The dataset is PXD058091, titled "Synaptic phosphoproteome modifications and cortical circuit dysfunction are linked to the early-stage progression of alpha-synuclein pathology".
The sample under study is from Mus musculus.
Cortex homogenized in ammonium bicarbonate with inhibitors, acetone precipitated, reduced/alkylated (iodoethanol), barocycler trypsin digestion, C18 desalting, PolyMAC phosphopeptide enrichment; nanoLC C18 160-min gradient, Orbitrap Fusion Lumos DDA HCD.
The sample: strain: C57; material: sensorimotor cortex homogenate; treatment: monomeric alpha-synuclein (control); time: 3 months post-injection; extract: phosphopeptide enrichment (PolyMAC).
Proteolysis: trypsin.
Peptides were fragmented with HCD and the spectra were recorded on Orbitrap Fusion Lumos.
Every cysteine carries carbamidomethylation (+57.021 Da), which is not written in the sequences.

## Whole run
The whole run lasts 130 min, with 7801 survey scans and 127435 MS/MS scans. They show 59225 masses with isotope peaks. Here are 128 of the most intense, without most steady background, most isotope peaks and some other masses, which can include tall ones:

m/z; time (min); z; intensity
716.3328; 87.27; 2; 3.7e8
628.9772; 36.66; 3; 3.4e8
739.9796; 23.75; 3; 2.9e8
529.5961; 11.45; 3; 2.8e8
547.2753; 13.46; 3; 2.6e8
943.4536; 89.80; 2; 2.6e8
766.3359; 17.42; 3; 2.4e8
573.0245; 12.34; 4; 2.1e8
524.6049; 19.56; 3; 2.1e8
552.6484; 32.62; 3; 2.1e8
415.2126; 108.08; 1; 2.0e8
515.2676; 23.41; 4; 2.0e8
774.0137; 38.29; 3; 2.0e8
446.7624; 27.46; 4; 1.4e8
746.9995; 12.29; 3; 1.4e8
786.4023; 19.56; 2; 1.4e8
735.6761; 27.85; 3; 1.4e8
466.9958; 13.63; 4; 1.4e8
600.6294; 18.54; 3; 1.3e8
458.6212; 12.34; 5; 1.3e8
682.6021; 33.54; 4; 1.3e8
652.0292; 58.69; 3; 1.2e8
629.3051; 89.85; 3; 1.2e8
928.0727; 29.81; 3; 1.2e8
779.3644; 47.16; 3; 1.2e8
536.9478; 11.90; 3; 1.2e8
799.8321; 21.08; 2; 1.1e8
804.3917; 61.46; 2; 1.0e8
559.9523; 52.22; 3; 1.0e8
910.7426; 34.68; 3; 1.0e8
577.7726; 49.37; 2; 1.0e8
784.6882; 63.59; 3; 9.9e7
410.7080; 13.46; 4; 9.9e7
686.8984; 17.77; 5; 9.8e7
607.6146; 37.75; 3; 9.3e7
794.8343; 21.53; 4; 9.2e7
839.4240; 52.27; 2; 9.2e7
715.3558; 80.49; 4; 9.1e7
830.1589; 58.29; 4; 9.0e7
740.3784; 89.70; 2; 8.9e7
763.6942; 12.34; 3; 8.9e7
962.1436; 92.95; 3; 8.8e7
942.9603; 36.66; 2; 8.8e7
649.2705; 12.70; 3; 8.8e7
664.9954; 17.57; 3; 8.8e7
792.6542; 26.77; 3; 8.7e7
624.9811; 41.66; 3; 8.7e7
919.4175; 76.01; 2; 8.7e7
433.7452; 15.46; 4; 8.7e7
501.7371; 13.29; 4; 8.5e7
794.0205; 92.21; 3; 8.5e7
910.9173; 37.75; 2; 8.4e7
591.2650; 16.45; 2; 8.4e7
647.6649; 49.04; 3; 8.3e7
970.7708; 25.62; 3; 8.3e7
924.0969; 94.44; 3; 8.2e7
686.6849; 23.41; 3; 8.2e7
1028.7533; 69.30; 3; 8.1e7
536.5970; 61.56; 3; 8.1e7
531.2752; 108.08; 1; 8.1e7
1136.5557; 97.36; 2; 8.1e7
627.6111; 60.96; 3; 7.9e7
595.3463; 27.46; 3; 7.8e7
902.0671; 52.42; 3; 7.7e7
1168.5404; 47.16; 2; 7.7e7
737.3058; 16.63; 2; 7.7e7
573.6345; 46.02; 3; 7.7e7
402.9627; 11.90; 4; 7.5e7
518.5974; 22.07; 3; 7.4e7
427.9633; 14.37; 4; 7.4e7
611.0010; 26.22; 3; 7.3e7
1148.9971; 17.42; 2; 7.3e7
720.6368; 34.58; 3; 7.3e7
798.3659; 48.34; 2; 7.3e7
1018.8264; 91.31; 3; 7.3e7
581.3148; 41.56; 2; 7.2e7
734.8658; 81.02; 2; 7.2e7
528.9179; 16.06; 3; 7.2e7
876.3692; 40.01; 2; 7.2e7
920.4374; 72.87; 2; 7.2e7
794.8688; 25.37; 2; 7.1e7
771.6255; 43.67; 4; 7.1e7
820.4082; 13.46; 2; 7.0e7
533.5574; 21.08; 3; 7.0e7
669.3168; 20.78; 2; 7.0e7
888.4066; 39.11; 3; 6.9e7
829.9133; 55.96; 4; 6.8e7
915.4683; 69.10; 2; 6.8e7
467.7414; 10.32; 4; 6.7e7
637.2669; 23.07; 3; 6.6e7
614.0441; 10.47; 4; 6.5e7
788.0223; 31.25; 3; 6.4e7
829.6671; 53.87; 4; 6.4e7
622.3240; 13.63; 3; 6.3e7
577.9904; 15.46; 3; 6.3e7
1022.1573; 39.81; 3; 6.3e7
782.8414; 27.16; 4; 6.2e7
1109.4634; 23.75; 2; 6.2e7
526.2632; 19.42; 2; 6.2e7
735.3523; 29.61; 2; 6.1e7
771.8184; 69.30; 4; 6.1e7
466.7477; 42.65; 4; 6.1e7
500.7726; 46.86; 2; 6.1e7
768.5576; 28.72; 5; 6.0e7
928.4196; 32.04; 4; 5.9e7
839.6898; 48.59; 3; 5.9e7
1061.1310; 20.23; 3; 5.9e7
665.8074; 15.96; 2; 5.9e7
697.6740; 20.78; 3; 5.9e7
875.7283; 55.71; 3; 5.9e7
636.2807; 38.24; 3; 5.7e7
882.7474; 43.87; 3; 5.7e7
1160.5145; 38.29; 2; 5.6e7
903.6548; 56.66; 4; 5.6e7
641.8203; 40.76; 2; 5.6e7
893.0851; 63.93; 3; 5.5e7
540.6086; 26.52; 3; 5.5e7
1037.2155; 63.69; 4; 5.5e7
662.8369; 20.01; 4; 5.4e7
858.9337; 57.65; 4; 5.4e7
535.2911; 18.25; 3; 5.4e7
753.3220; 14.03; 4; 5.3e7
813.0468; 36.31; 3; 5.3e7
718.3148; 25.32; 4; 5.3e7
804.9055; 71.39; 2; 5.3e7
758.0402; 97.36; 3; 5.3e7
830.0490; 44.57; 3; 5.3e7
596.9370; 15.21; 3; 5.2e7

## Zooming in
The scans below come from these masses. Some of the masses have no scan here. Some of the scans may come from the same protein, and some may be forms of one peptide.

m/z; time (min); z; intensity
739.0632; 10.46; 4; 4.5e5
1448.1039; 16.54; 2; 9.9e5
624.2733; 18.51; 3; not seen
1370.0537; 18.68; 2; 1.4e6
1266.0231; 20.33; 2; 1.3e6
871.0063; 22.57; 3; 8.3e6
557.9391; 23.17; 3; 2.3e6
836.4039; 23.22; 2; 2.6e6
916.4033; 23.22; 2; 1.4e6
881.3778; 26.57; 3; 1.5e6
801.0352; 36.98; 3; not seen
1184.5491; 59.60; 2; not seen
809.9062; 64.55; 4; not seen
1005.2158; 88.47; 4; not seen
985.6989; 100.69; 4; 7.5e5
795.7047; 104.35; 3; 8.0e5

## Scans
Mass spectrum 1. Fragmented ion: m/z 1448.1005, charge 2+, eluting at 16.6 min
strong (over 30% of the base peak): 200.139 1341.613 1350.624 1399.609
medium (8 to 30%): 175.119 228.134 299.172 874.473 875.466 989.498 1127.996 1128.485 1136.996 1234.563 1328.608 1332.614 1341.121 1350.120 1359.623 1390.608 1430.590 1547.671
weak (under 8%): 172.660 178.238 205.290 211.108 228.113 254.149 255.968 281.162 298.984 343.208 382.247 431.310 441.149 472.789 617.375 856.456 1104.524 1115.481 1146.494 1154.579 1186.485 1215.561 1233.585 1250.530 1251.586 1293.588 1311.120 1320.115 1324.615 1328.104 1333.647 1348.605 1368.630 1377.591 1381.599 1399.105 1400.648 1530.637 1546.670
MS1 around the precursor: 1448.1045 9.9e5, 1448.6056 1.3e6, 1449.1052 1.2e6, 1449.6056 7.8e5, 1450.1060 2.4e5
Identified fragments:
y1 +R 175.119
y3 +KK 431.310
y5 +GE 617.375
y7 +QE 874.473
y8 +D 989.498
y9 +D 1104.524
y10 +E 1233.585
y11 +D 1348.605
b2 +NL 228.134
b3 +A 299.172
b12 1251.586
y7-18 856.456
y10-18 1215.561
y13-98 1546.670
b2-17 211.108
b3-18 281.162
a2 200.139
precursor-98^2 1399.105
PGV internal 254.149
KPGV internal 382.247
y13-98 isotope 1547.671
Assignment: NLAKPGVTSTS[Phospho]DS[Phospho]EDEDDQEGEKKR
How sure: 25%
Lower-ranked matches: NLAKPGVTS[Phospho]TSDS[Phospho]EDEDDQEGEKKR, probability 20%; NLAKPGVTST[Phospho]SDS[Phospho]EDEDDQEGEKKR, probability 10%; NLAKPGVT[Phospho]STSDS[Phospho]EDEDDQEGEKKR, probability 10%

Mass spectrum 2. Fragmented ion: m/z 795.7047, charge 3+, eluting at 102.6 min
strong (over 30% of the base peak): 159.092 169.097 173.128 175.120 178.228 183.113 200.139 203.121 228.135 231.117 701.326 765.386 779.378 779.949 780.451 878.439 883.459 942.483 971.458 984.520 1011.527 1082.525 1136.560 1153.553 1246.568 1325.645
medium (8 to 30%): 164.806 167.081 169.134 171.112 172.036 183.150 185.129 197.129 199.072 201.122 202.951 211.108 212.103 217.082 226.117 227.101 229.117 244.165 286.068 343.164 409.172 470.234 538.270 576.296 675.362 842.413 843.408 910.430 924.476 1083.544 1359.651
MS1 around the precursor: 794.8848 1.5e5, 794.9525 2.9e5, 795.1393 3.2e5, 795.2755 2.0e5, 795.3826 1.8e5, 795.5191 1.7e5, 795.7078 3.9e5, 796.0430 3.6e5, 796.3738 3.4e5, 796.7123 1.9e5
Identified fragments:
y2 +PK 244.165
y8 910.430
y10 +TA 1082.525
y11 +A 1153.553
y13 +TA 1325.645
y17^2 842.413
y19^2 +EE 971.458
b2 +QV 228.135
b3 +D 343.164
b2-17 211.108
a2 200.139
Assignment: QVDTEEAGMVTAATASNVKAS[Phospho]PK
How sure: 80%
Lower-ranked matches: QVDTEEAGMVTAATAS[Phospho]NVKASPK, probability 10%

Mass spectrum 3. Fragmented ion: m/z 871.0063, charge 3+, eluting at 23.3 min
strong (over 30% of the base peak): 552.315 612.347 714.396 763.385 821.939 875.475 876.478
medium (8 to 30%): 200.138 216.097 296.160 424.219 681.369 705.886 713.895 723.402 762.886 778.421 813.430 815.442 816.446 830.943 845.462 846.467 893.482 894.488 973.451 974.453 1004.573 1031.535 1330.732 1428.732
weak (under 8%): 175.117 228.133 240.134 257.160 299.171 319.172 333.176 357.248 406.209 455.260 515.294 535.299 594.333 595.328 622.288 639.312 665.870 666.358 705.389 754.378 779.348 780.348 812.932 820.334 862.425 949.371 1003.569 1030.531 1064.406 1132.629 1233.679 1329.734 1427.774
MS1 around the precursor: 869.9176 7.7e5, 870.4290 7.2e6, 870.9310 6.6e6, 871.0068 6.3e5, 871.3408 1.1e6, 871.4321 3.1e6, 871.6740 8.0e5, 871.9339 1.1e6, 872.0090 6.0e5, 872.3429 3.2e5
Identified fragments:
y3 +GEK 333.176
y7 820.334
y8 +E 949.371
y9 +D 1064.406
b2 +NL 228.133
b3 +A 299.171
a2 200.138
Assignment: NLAKPGVT[Phospho]STSDS[Phospho]EDEDDQEGEK
How sure: 20%
Lower-ranked matches: NLAKPGVTS[Phospho]TSDS[Phospho]EDEDDQEGEK, probability 15%; NLAKPGVT[Phospho]STS[Phospho]DSEDEDDQEGEK, probability 10%; NLAKPGVT[Phospho]S[Phospho]TSDSEDEDDQEGEK, probability 10%

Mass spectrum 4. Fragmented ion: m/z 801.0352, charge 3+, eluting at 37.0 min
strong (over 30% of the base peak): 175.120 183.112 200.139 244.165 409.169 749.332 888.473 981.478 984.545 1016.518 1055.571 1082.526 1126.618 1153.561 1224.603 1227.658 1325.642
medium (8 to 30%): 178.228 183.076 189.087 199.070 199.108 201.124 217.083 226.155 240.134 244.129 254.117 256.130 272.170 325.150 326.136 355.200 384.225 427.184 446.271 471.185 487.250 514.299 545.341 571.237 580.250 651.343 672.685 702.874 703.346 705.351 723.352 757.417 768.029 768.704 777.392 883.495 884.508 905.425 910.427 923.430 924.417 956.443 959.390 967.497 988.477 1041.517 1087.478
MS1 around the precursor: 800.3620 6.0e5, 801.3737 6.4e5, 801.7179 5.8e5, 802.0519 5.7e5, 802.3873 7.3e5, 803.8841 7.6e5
Identified fragments:
y2 +PK 244.165
y8 910.427
y9 +A 981.478
y10 +T 1082.526
y11 +A 1153.561
y12 +A 1224.603
y13 +T 1325.642
y21^2 1087.478
y2-18 226.155
y4-98 384.225
y9-98 883.495
y10-98 984.545
y11-98 1055.571
y12-98 1126.618
y13-98 1227.658
b3-18 325.150
b3-17 326.136
b4-17 427.184
b9-18 959.390
a2 200.139
TAA internal 244.129
Assignment: QVDTEEAGM[Oxidation]VTAATASNVKAS[Phospho]PK
How sure: 90%
Lower-ranked matches: none found

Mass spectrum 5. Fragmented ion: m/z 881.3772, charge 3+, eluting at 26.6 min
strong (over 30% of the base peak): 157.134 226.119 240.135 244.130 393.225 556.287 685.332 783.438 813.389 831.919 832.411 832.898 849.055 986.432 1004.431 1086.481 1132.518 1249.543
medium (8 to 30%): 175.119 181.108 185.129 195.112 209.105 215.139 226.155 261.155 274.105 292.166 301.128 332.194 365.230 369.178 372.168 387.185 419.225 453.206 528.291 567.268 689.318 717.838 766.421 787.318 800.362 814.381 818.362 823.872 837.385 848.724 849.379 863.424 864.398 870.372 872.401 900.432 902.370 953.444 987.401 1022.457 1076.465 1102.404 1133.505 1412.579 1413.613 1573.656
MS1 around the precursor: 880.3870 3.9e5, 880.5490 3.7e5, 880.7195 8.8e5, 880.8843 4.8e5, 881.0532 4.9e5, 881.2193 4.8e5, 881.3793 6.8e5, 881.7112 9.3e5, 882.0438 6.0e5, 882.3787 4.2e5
Identified fragments:
y2 +NK 261.155
y3 +A 332.194
y4 +S 419.225
y10 1102.404
b2 +AI 185.129
b4 +AH 393.225
b5 +Y 556.287
b6 +E 685.332
b7 +Q 813.389
b10 +SAD 1086.481
b11 +Y 1249.543
y2-17 244.130
y7-98 689.318
y8-98 818.362
y10-98 1004.431
y11-98 1132.518
y19-98^2 1076.465
b9-18 953.444
a2 157.134
a4 365.230
a5 528.291
AH-28 internal 181.108
AH internal 209.105
SAD internal 274.105
YK internal 292.166
HY internal 301.128
AHY internal 372.168
Assignment: AIAHYEQSADYYKGEES[Phospho]NSSANK
How sure: 55%
Lower-ranked matches: AIAHYEQSADYYKGEESNS[Phospho]SANK, probability 40%

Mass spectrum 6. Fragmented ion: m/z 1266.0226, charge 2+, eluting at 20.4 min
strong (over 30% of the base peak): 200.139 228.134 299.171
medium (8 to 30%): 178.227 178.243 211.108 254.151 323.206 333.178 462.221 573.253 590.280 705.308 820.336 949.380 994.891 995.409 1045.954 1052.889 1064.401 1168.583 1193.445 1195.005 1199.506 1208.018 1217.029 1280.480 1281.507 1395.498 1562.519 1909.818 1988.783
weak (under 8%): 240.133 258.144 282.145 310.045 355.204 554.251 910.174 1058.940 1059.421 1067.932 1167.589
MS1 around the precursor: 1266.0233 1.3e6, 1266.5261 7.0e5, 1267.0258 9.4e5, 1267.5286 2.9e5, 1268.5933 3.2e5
Identified fragments:
y3 +GEK 333.178
y4 +E 462.221
y5 +Q 590.280
y6 +D 705.308
y7 +D 820.336
y8 +E 949.380
y9 +D 1064.401
y10 +E 1193.445
y11 +S 1280.480
y12 +D 1395.498
y13 +S[Phospho] 1562.519
y19^2 1052.889
b2 +NL 228.134
b3 +A 299.171
y2-18 258.144
y5-17 573.253
b2-17 211.108
b3-17 282.145
a2 200.139
precursor-98^2 1217.029
PGV internal 254.151
Assignment: NLAKPGVTSTS[Phospho]DSEDEDDQEGEK
How sure: 55%
Lower-ranked matches: NLAKPGVTS[Phospho]TSDSEDEDDQEGEK, probability 20%; NLAKPGVT[Phospho]STSDSEDEDDQEGEK, probability 10%; NLAKPGVTST[Phospho]SDSEDEDDQEGEK, probability 10%

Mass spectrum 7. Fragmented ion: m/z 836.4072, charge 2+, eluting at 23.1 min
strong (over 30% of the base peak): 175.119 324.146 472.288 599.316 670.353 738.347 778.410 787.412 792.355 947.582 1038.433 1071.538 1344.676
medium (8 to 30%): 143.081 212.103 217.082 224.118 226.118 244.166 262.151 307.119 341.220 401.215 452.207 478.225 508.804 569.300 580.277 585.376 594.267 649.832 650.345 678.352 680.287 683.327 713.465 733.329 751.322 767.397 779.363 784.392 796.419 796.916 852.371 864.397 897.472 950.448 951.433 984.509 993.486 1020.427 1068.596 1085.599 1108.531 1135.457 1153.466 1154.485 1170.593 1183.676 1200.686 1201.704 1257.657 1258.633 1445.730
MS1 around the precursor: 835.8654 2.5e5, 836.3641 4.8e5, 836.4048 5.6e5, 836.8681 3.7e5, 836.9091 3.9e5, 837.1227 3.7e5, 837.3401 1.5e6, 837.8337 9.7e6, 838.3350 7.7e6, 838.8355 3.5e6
Identified fragments:
y1 +R 175.119
y2 +S 262.151
y4 +PL 472.288
y5 +I 585.376
y6 +K 713.465
y8 +PH 947.582
y11^2 +PSS[Phospho] 649.832
b2 +AA 143.081
y9-98^2 508.804
y11-98 1200.686
precursor-98^2 787.412
Assignment: AAACPSS[Phospho]PHKIPLSR
How sure: 95%
Lower-ranked matches: none found

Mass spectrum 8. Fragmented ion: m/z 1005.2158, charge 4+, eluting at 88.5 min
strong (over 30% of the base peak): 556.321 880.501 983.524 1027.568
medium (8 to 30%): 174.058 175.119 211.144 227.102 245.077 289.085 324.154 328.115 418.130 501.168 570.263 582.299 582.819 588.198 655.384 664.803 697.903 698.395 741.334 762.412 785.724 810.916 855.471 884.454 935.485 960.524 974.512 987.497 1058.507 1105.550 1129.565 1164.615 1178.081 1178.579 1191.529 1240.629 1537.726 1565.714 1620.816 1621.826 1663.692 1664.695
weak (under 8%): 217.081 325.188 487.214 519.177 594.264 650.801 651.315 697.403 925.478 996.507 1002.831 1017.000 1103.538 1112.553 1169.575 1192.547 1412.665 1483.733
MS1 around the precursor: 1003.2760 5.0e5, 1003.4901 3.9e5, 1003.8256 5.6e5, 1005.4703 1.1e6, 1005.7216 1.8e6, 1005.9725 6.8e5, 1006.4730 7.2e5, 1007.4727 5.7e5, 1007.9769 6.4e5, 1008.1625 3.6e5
Identified fragments:
y1 +R 175.119
y6 556.321
y7 +V 655.384
y9 +PQ 880.501
y10 +F 1027.568
y11 +H 1164.615
y11^2 582.819
y17 1620.816
y17^2 810.916
y18^2 +F 884.454
y22^2 1129.565
y23^2 +P 1178.081
y23^3 785.724
b1 +[Acetyl]-M 174.058
b2 +D 289.085
b3 +E 418.130
b4 +T 519.177
b14 1663.692
y23-17^2 1169.575
b4-18 501.168
b5-98 588.198
b14-98 1565.714
PL internal 211.144
DE-28 internal 217.081
PE internal 227.102
DE internal 245.077
PPE internal 324.154
PQV internal 325.188
PERAQ internal 582.299
y23^2 isotope 1178.579
y17 isotope 1621.826
b14 isotope 1664.695
Assignment: [Acetyl]-MDETS[Phospho]PLVSPERAQPPEYTFPSGSGAHFPQVPGGAVR
How sure: 45%
Lower-ranked matches: [Acetyl]-MDETSPLVS[Phospho]PERAQPPEYTFPSGSGAHFPQVPGGAVR, probability 45%

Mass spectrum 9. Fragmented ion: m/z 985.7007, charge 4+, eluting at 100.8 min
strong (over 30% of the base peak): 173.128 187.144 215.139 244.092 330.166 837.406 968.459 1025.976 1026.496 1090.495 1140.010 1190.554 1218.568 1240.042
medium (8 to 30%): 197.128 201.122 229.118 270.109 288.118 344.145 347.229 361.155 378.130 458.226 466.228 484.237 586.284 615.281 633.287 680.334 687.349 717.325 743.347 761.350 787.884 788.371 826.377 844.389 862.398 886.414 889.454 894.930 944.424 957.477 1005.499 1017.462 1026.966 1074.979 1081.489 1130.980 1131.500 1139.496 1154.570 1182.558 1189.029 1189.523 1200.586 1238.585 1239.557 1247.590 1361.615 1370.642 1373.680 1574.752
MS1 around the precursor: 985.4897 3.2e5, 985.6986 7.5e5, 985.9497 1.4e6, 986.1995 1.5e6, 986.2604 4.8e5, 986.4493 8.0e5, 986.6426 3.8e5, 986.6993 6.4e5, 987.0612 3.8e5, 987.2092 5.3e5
Identified fragments:
y3 +SIK 347.229
y15^2 886.414
y17^2 +FD 1017.462
y18^2 +D 1074.979
y19^2 +E 1139.496
y20^2 +V 1189.029
y21^2 +T 1239.557
y23^2 +ML 1361.615
b2 +TL 215.139
b3 +D 330.166
b6 +ATM 633.287
b7 +Q 761.350
b8 +T 862.398
b11 +LQD 1218.568
y10-18 1154.570
y12-17 1373.680
y12-17^2 687.349
y14-98 1574.752
y14-98^2 787.884
y15-98^2 837.406
y16-98^2 894.930
y17-98^2 968.459
y18-98^2 1025.976
y19-98^2 1090.495
y19-17^2 1130.980
y20-98^2 1140.010
y21-98^2 1190.554
b2-18 197.128
b5-18 484.237
b6-18 615.281
b7-18 743.347
b8-18 844.389
b9-18 957.477
a2 187.144
TV-28 internal 173.128
TV internal 201.122
LD internal 229.118
QD internal 244.092
DAT-18 internal 270.109
DAT internal 288.118
VED internal 344.145
TMQ internal 361.155
DFD internal 378.130
TLQD internal 458.226
y20^2 isotope 1189.523
Assignment: TLDATMQTLQDMLTVEDFDVS[Phospho]DAFQHSRSTESIK
How sure: 30%
Lower-ranked matches: TLDATMQTLQDMLTVEDFDVSDAFQHSRS[Phospho]TESIK, probability 20%; TLDATMQTLQDMLTVEDFDVSDAFQHS[Phospho]RSTESIK, probability 20%; TLDATMQTLQDMLTVEDFDVSDAFQHSRST[Phospho]ESIK, probability 15%

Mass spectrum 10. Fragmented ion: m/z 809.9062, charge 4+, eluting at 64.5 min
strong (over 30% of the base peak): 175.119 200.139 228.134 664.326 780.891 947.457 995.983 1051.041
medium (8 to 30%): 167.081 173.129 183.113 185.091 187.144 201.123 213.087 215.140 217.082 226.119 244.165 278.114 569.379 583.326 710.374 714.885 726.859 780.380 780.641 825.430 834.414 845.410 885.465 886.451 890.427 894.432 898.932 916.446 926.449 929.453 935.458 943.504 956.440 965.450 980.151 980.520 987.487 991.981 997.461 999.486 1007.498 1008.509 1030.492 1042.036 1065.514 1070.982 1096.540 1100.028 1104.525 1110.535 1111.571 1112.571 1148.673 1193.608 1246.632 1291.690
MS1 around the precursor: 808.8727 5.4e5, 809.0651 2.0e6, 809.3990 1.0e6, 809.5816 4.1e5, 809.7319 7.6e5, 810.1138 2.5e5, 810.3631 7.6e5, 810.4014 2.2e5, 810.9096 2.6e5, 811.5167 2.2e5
Identified fragments:
y1 +R 175.119
y13^2 726.859
y15^2 +SQ 834.414
y16^2 +E 898.932
y17^2 +P 947.457
y18^2 +P 995.983
y18^3 664.326
y26^3 956.440
b11 1246.632
b20^2 1096.540
y16-17^2 890.427
y18-17^2 987.487
b11-98 1148.673
Assignment: KKLS[Phospho]PPSISIDPPESQGPRPPCSPGVCLR
How sure: 70%
Lower-ranked matches: KKLSPPS[Phospho]ISIDPPESQGPRPPCSPGVCLR, probability 10%; KKLSPPSIS[Phospho]IDPPESQGPRPPCSPGVCLR, probability 5%

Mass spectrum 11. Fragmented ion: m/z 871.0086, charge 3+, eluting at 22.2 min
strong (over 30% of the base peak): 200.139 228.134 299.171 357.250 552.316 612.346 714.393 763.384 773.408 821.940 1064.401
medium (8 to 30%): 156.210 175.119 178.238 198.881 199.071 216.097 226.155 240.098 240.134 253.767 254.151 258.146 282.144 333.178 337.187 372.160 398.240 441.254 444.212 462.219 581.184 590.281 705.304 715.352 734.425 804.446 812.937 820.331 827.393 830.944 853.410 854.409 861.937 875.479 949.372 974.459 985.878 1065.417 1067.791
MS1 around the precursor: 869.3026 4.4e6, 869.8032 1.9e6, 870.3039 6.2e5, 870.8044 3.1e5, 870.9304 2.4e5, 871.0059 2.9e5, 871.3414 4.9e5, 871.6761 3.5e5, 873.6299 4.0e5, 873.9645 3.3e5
Identified fragments:
y3 +GEK 333.178
y4 +E 462.219
y5 +Q 590.281
y6 +D 705.304
y7 +D 820.331
y8 +E 949.372
y9 +D 1064.401
b2 +NL 228.134
b3 +A 299.171
y2-18 258.146
y4-18 444.212
b3-17 282.144
b5-17^2 254.151
a2 200.139
Assignment: NLAKPGVT[Phospho]S[Phospho]TSDSEDEDDQEGEK
How sure: 15%
Lower-ranked matches: NLAKPGVTS[Phospho]TSDS[Phospho]EDEDDQEGEK, probability 10%; NLAKPGVT[Phospho]STSDS[Phospho]EDEDDQEGEK, probability 10%; NLAKPGVTS[Phospho]TS[Phospho]DSEDEDDQEGEK, probability 10%

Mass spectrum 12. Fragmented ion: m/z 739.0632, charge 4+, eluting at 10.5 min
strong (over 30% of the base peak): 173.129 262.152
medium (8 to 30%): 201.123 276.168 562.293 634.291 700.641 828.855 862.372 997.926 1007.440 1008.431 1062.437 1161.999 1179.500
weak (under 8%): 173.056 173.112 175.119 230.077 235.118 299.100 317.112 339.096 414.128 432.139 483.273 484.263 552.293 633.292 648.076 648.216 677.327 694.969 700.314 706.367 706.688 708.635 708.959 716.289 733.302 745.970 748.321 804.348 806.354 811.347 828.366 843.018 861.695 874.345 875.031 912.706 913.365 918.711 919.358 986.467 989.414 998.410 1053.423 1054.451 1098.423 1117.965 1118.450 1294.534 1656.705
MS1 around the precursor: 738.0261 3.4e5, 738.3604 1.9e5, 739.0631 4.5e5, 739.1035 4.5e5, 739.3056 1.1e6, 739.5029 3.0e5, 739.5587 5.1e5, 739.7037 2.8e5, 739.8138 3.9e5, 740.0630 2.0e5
Identified fragments:
y1 +R 175.119
y2 +S 262.152
y5 +GKD 562.293
y6 +D 677.327
y7 +E 806.354
y9 +SN 1007.440
y11 +GD 1179.500
y12 +N[Deamidated] 1294.534
y13^2 +H 716.289
y15 +PQ 1656.705
y15^2 828.855
y18^2 +SNH 997.926
y19^2 +E 1062.437
y19^3 708.635
y21^2 +AQ 1161.999
b2 +SL 201.123
y9-18 989.414
y19-18^2 1053.423
y20-17^2 1117.965
b20-18^2 1008.431
a2 173.129
N[Deamidated]G internal 173.056
HP internal 235.118
DSN-18 internal 299.100
DSN internal 317.112
Assignment: SLNGGSDAQESNHPQHN[Deamidated]GDSNEDGKDSR
How sure: 95%
Lower-ranked matches: none found

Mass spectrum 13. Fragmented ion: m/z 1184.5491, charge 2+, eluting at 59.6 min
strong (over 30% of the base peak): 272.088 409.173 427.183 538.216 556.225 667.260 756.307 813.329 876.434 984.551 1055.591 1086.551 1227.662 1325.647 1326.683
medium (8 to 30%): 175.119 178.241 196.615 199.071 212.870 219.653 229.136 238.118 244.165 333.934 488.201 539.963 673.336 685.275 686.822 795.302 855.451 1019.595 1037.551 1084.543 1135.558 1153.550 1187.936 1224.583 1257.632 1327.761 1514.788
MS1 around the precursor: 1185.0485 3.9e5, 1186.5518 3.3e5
Compared with scan 4, this peptide measures about 33.00 Da lighter. Shared peaks include scan 4's y2, y11, y12 and y13.
Identified fragments:
y2 +PK 244.165
y11 1153.550
y12 +A 1224.583
y13 +T 1325.647
b4 427.183
b5 +E 556.225
b6 +E 685.275
b7 +A 756.307
b8 +G 813.329
y10-98 984.551
y11-98 1055.591
y13-98 1227.662
y16-98 1514.788
b4-18 409.173
b5-18 538.216
b6-18 667.260
b8-18 795.302
precursor-98^2 1135.558
Assignment: [Gln->pyro-Glu]-QVDTEEAGMVTAATASNVKAS[Phospho]PK
How sure: 80%
Lower-ranked matches: [Gln->pyro-Glu]-QVDTEEAGMVTAATAS[Phospho]NVKASPK, probability 5%

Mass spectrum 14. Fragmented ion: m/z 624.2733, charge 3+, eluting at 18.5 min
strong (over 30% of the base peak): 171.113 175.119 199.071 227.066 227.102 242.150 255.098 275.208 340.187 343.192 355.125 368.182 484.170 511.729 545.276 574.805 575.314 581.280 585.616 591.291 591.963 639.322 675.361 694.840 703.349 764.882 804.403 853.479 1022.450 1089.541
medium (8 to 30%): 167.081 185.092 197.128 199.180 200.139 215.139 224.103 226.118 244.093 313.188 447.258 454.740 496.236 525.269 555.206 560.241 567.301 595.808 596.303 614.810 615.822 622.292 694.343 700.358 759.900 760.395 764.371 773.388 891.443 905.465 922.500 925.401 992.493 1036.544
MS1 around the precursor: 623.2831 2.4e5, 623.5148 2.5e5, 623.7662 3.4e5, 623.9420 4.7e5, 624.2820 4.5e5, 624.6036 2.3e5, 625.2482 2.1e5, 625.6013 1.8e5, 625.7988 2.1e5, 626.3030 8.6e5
Identified fragments:
y1 +R 175.119
y5 581.280
y8 +PCS 925.401
y9 +P 1022.450
y9^2 511.729
b2 +VA 171.113
b3 +A 242.150
b4 +A 313.188
Assignment: VAAAAGSGPS[Phospho]PPCSPGHDR
How sure: 60%
Lower-ranked matches: VAAAAGS[Phospho]GPSPPCSPGHDR, probability 30%

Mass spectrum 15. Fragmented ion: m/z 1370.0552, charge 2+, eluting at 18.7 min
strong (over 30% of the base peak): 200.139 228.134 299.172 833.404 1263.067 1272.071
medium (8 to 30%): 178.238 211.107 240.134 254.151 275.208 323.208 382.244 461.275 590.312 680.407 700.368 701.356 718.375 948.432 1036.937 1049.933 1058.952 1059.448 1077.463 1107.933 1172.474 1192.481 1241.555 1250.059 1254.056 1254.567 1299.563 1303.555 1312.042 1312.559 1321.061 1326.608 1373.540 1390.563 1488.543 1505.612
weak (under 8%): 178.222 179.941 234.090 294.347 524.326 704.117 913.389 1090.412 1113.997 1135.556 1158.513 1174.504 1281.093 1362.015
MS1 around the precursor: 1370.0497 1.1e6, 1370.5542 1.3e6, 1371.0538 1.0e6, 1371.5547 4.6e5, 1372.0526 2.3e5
Identified fragments:
y2 +KK 275.208
y4 +GE 461.275
y5 +E 590.312
y6 +Q 718.375
y7 +D 833.404
y8 +D 948.432
y9 +E 1077.463
y10 +D 1192.481
y12 +S[Phospho]E 1488.543
b2 +NL 228.134
b3 +A 299.172
b5 +KP 524.326
b7 +GV 680.407
y6-18 700.368
y6-17 701.356
y9-18 1059.448
y10-18 1174.504
y12-98 1390.563
y13-98 1505.612
y20-98^2 1107.933
b2-17 211.107
a2 200.139
precursor-98^2 1321.061
PGV internal 254.151
KPGV internal 382.244
Assignment: NLAKPGVTS[Phospho]TSDS[Phospho]EDEDDQEGEKK
How sure: 35%
Lower-ranked matches: NLAKPGVTSTS[Phospho]DS[Phospho]EDEDDQEGEKK, probability 25%; NLAKPGVT[Phospho]STSDS[Phospho]EDEDDQEGEKK, probability 20%; NLAKPGVTST[Phospho]SDS[Phospho]EDEDDQEGEKK, probability 15%

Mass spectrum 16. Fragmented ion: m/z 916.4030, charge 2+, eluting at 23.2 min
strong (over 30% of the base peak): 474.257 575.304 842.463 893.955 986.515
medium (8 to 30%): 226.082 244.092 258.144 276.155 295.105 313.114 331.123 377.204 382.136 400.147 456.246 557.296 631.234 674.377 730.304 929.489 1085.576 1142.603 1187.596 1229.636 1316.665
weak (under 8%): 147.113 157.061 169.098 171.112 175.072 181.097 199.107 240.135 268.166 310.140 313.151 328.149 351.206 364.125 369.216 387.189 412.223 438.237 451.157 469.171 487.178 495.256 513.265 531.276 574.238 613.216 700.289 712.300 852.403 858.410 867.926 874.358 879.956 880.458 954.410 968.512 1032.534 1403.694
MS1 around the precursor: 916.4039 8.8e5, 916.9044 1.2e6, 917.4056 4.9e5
Identified fragments:
y1 +K 147.113
y2 +E 276.155
y3 +T 377.204
y4 +P 474.257
y5 +T 575.304
y6 +V 674.377
y8 +PA 842.463
y9 +S 929.489
y10 +G 986.515
y11 +V 1085.576
y12 +G 1142.603
y13 +S 1229.636
y14 +S 1316.665
y15 +S 1403.694
b2 +SS 175.072
y2-18 258.144
y4-18 456.246
y5-18 557.296
y10-18 968.512
b2-18 157.061
b3-98 244.092
b4-98 331.123
PA internal 169.098
AV internal 171.112
TP-18 internal 181.097
TP internal 199.107
PAV internal 268.166
PTE-18 internal 310.140
GSPA internal 313.151
PTE internal 328.149
PAVT internal 369.216
Assignment: SSS[Phospho]SSSSGVGSPAVTPTEK
How sure: 50%
Lower-ranked matches: SSSS[Phospho]SSSGVGSPAVTPTEK, probability 20%; SS[Phospho]SSSSSGVGSPAVTPTEK, probability 15%; S[Phospho]SSSSSSGVGSPAVTPTEK, probability 5%

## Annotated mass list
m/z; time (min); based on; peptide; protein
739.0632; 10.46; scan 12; SLNGGSDAQESNHPQHN[Deamidated]GDSNEDGKDSR; Psip1
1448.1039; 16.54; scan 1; NLAKPGVTSTS[Phospho]DS[Phospho]EDEDDQEGEKKR (only a guess); Psip1, if the peptide is right
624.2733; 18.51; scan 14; VAAAAGSGPS[Phospho]PPCSPGHDR (site uncertain); Pi4k2a
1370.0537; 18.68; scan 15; NLAKPGVTS[Phospho]TSDS[Phospho]EDEDDQEGEKK (site uncertain); Psip1
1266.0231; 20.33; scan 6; NLAKPGVTSTS[Phospho]DSEDEDDQEGEK (site uncertain); Psip1
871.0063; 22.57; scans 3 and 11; NLAKPGVT[Phospho]STSDS[Phospho]EDEDDQEGEK (only a guess); Psip1, if the peptide is right
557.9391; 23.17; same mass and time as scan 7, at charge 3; AAACPSS[Phospho]PHKIPLSR; Srgap3
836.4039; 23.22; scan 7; AAACPSS[Phospho]PHKIPLSR; Srgap3
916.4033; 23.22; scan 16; SSS[Phospho]SSSSGVGSPAVTPTEK (site uncertain); Srgap3
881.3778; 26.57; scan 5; AIAHYEQSADYYKGEES[Phospho]NSSANK (site uncertain); Napb (or a close relative)
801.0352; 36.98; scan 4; QVDTEEAGM[Oxidation]VTAATASNVKAS[Phospho]PK; Psip1
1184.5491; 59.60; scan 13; [Gln->pyro-Glu]-QVDTEEAGMVTAATASNVKAS[Phospho]PK (site uncertain); Psip1
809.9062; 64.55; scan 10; KKLS[Phospho]PPSISIDPPESQGPRPPCSPGVCLR (site uncertain); Cacna1g
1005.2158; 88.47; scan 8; [Acetyl]-MDETS[Phospho]PLVSPERAQPPEYTFPSGSGAHFPQVPGGAVR (site uncertain); Pi4k2a
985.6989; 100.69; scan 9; TLDATMQTLQDMLTVEDFDVS[Phospho]DAFQHSRSTESIK (site uncertain); Srgap3
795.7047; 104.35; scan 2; QVDTEEAGMVTAATASNVKAS[Phospho]PK (site uncertain); Psip1

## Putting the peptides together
- Scans 2, 4, 6, 12, 13 and 15: 4 peptides of PC4 and SFRS1-interacting protein (Psip1, Q99JF8). These scans cover residues 156-178, 262-285 and 475-502 of its 528 residues. Scans 1, 3 and 11 may belong here too.
- Scans 7, 9 and 16: 3 peptides of SLIT-ROBO Rho GTPase-activating protein 3 (Srgap3, Q812A2). These scans cover residues 379-412, 889-903 and 1068-1086 of its 1099 residues.
- Scans 8 and 14: 2 peptides of Phosphatidylinositol 4-kinase type 2-alpha (Pi4k2a, Q2TBE6). These scans cover residues 1-56 of its 479 residues.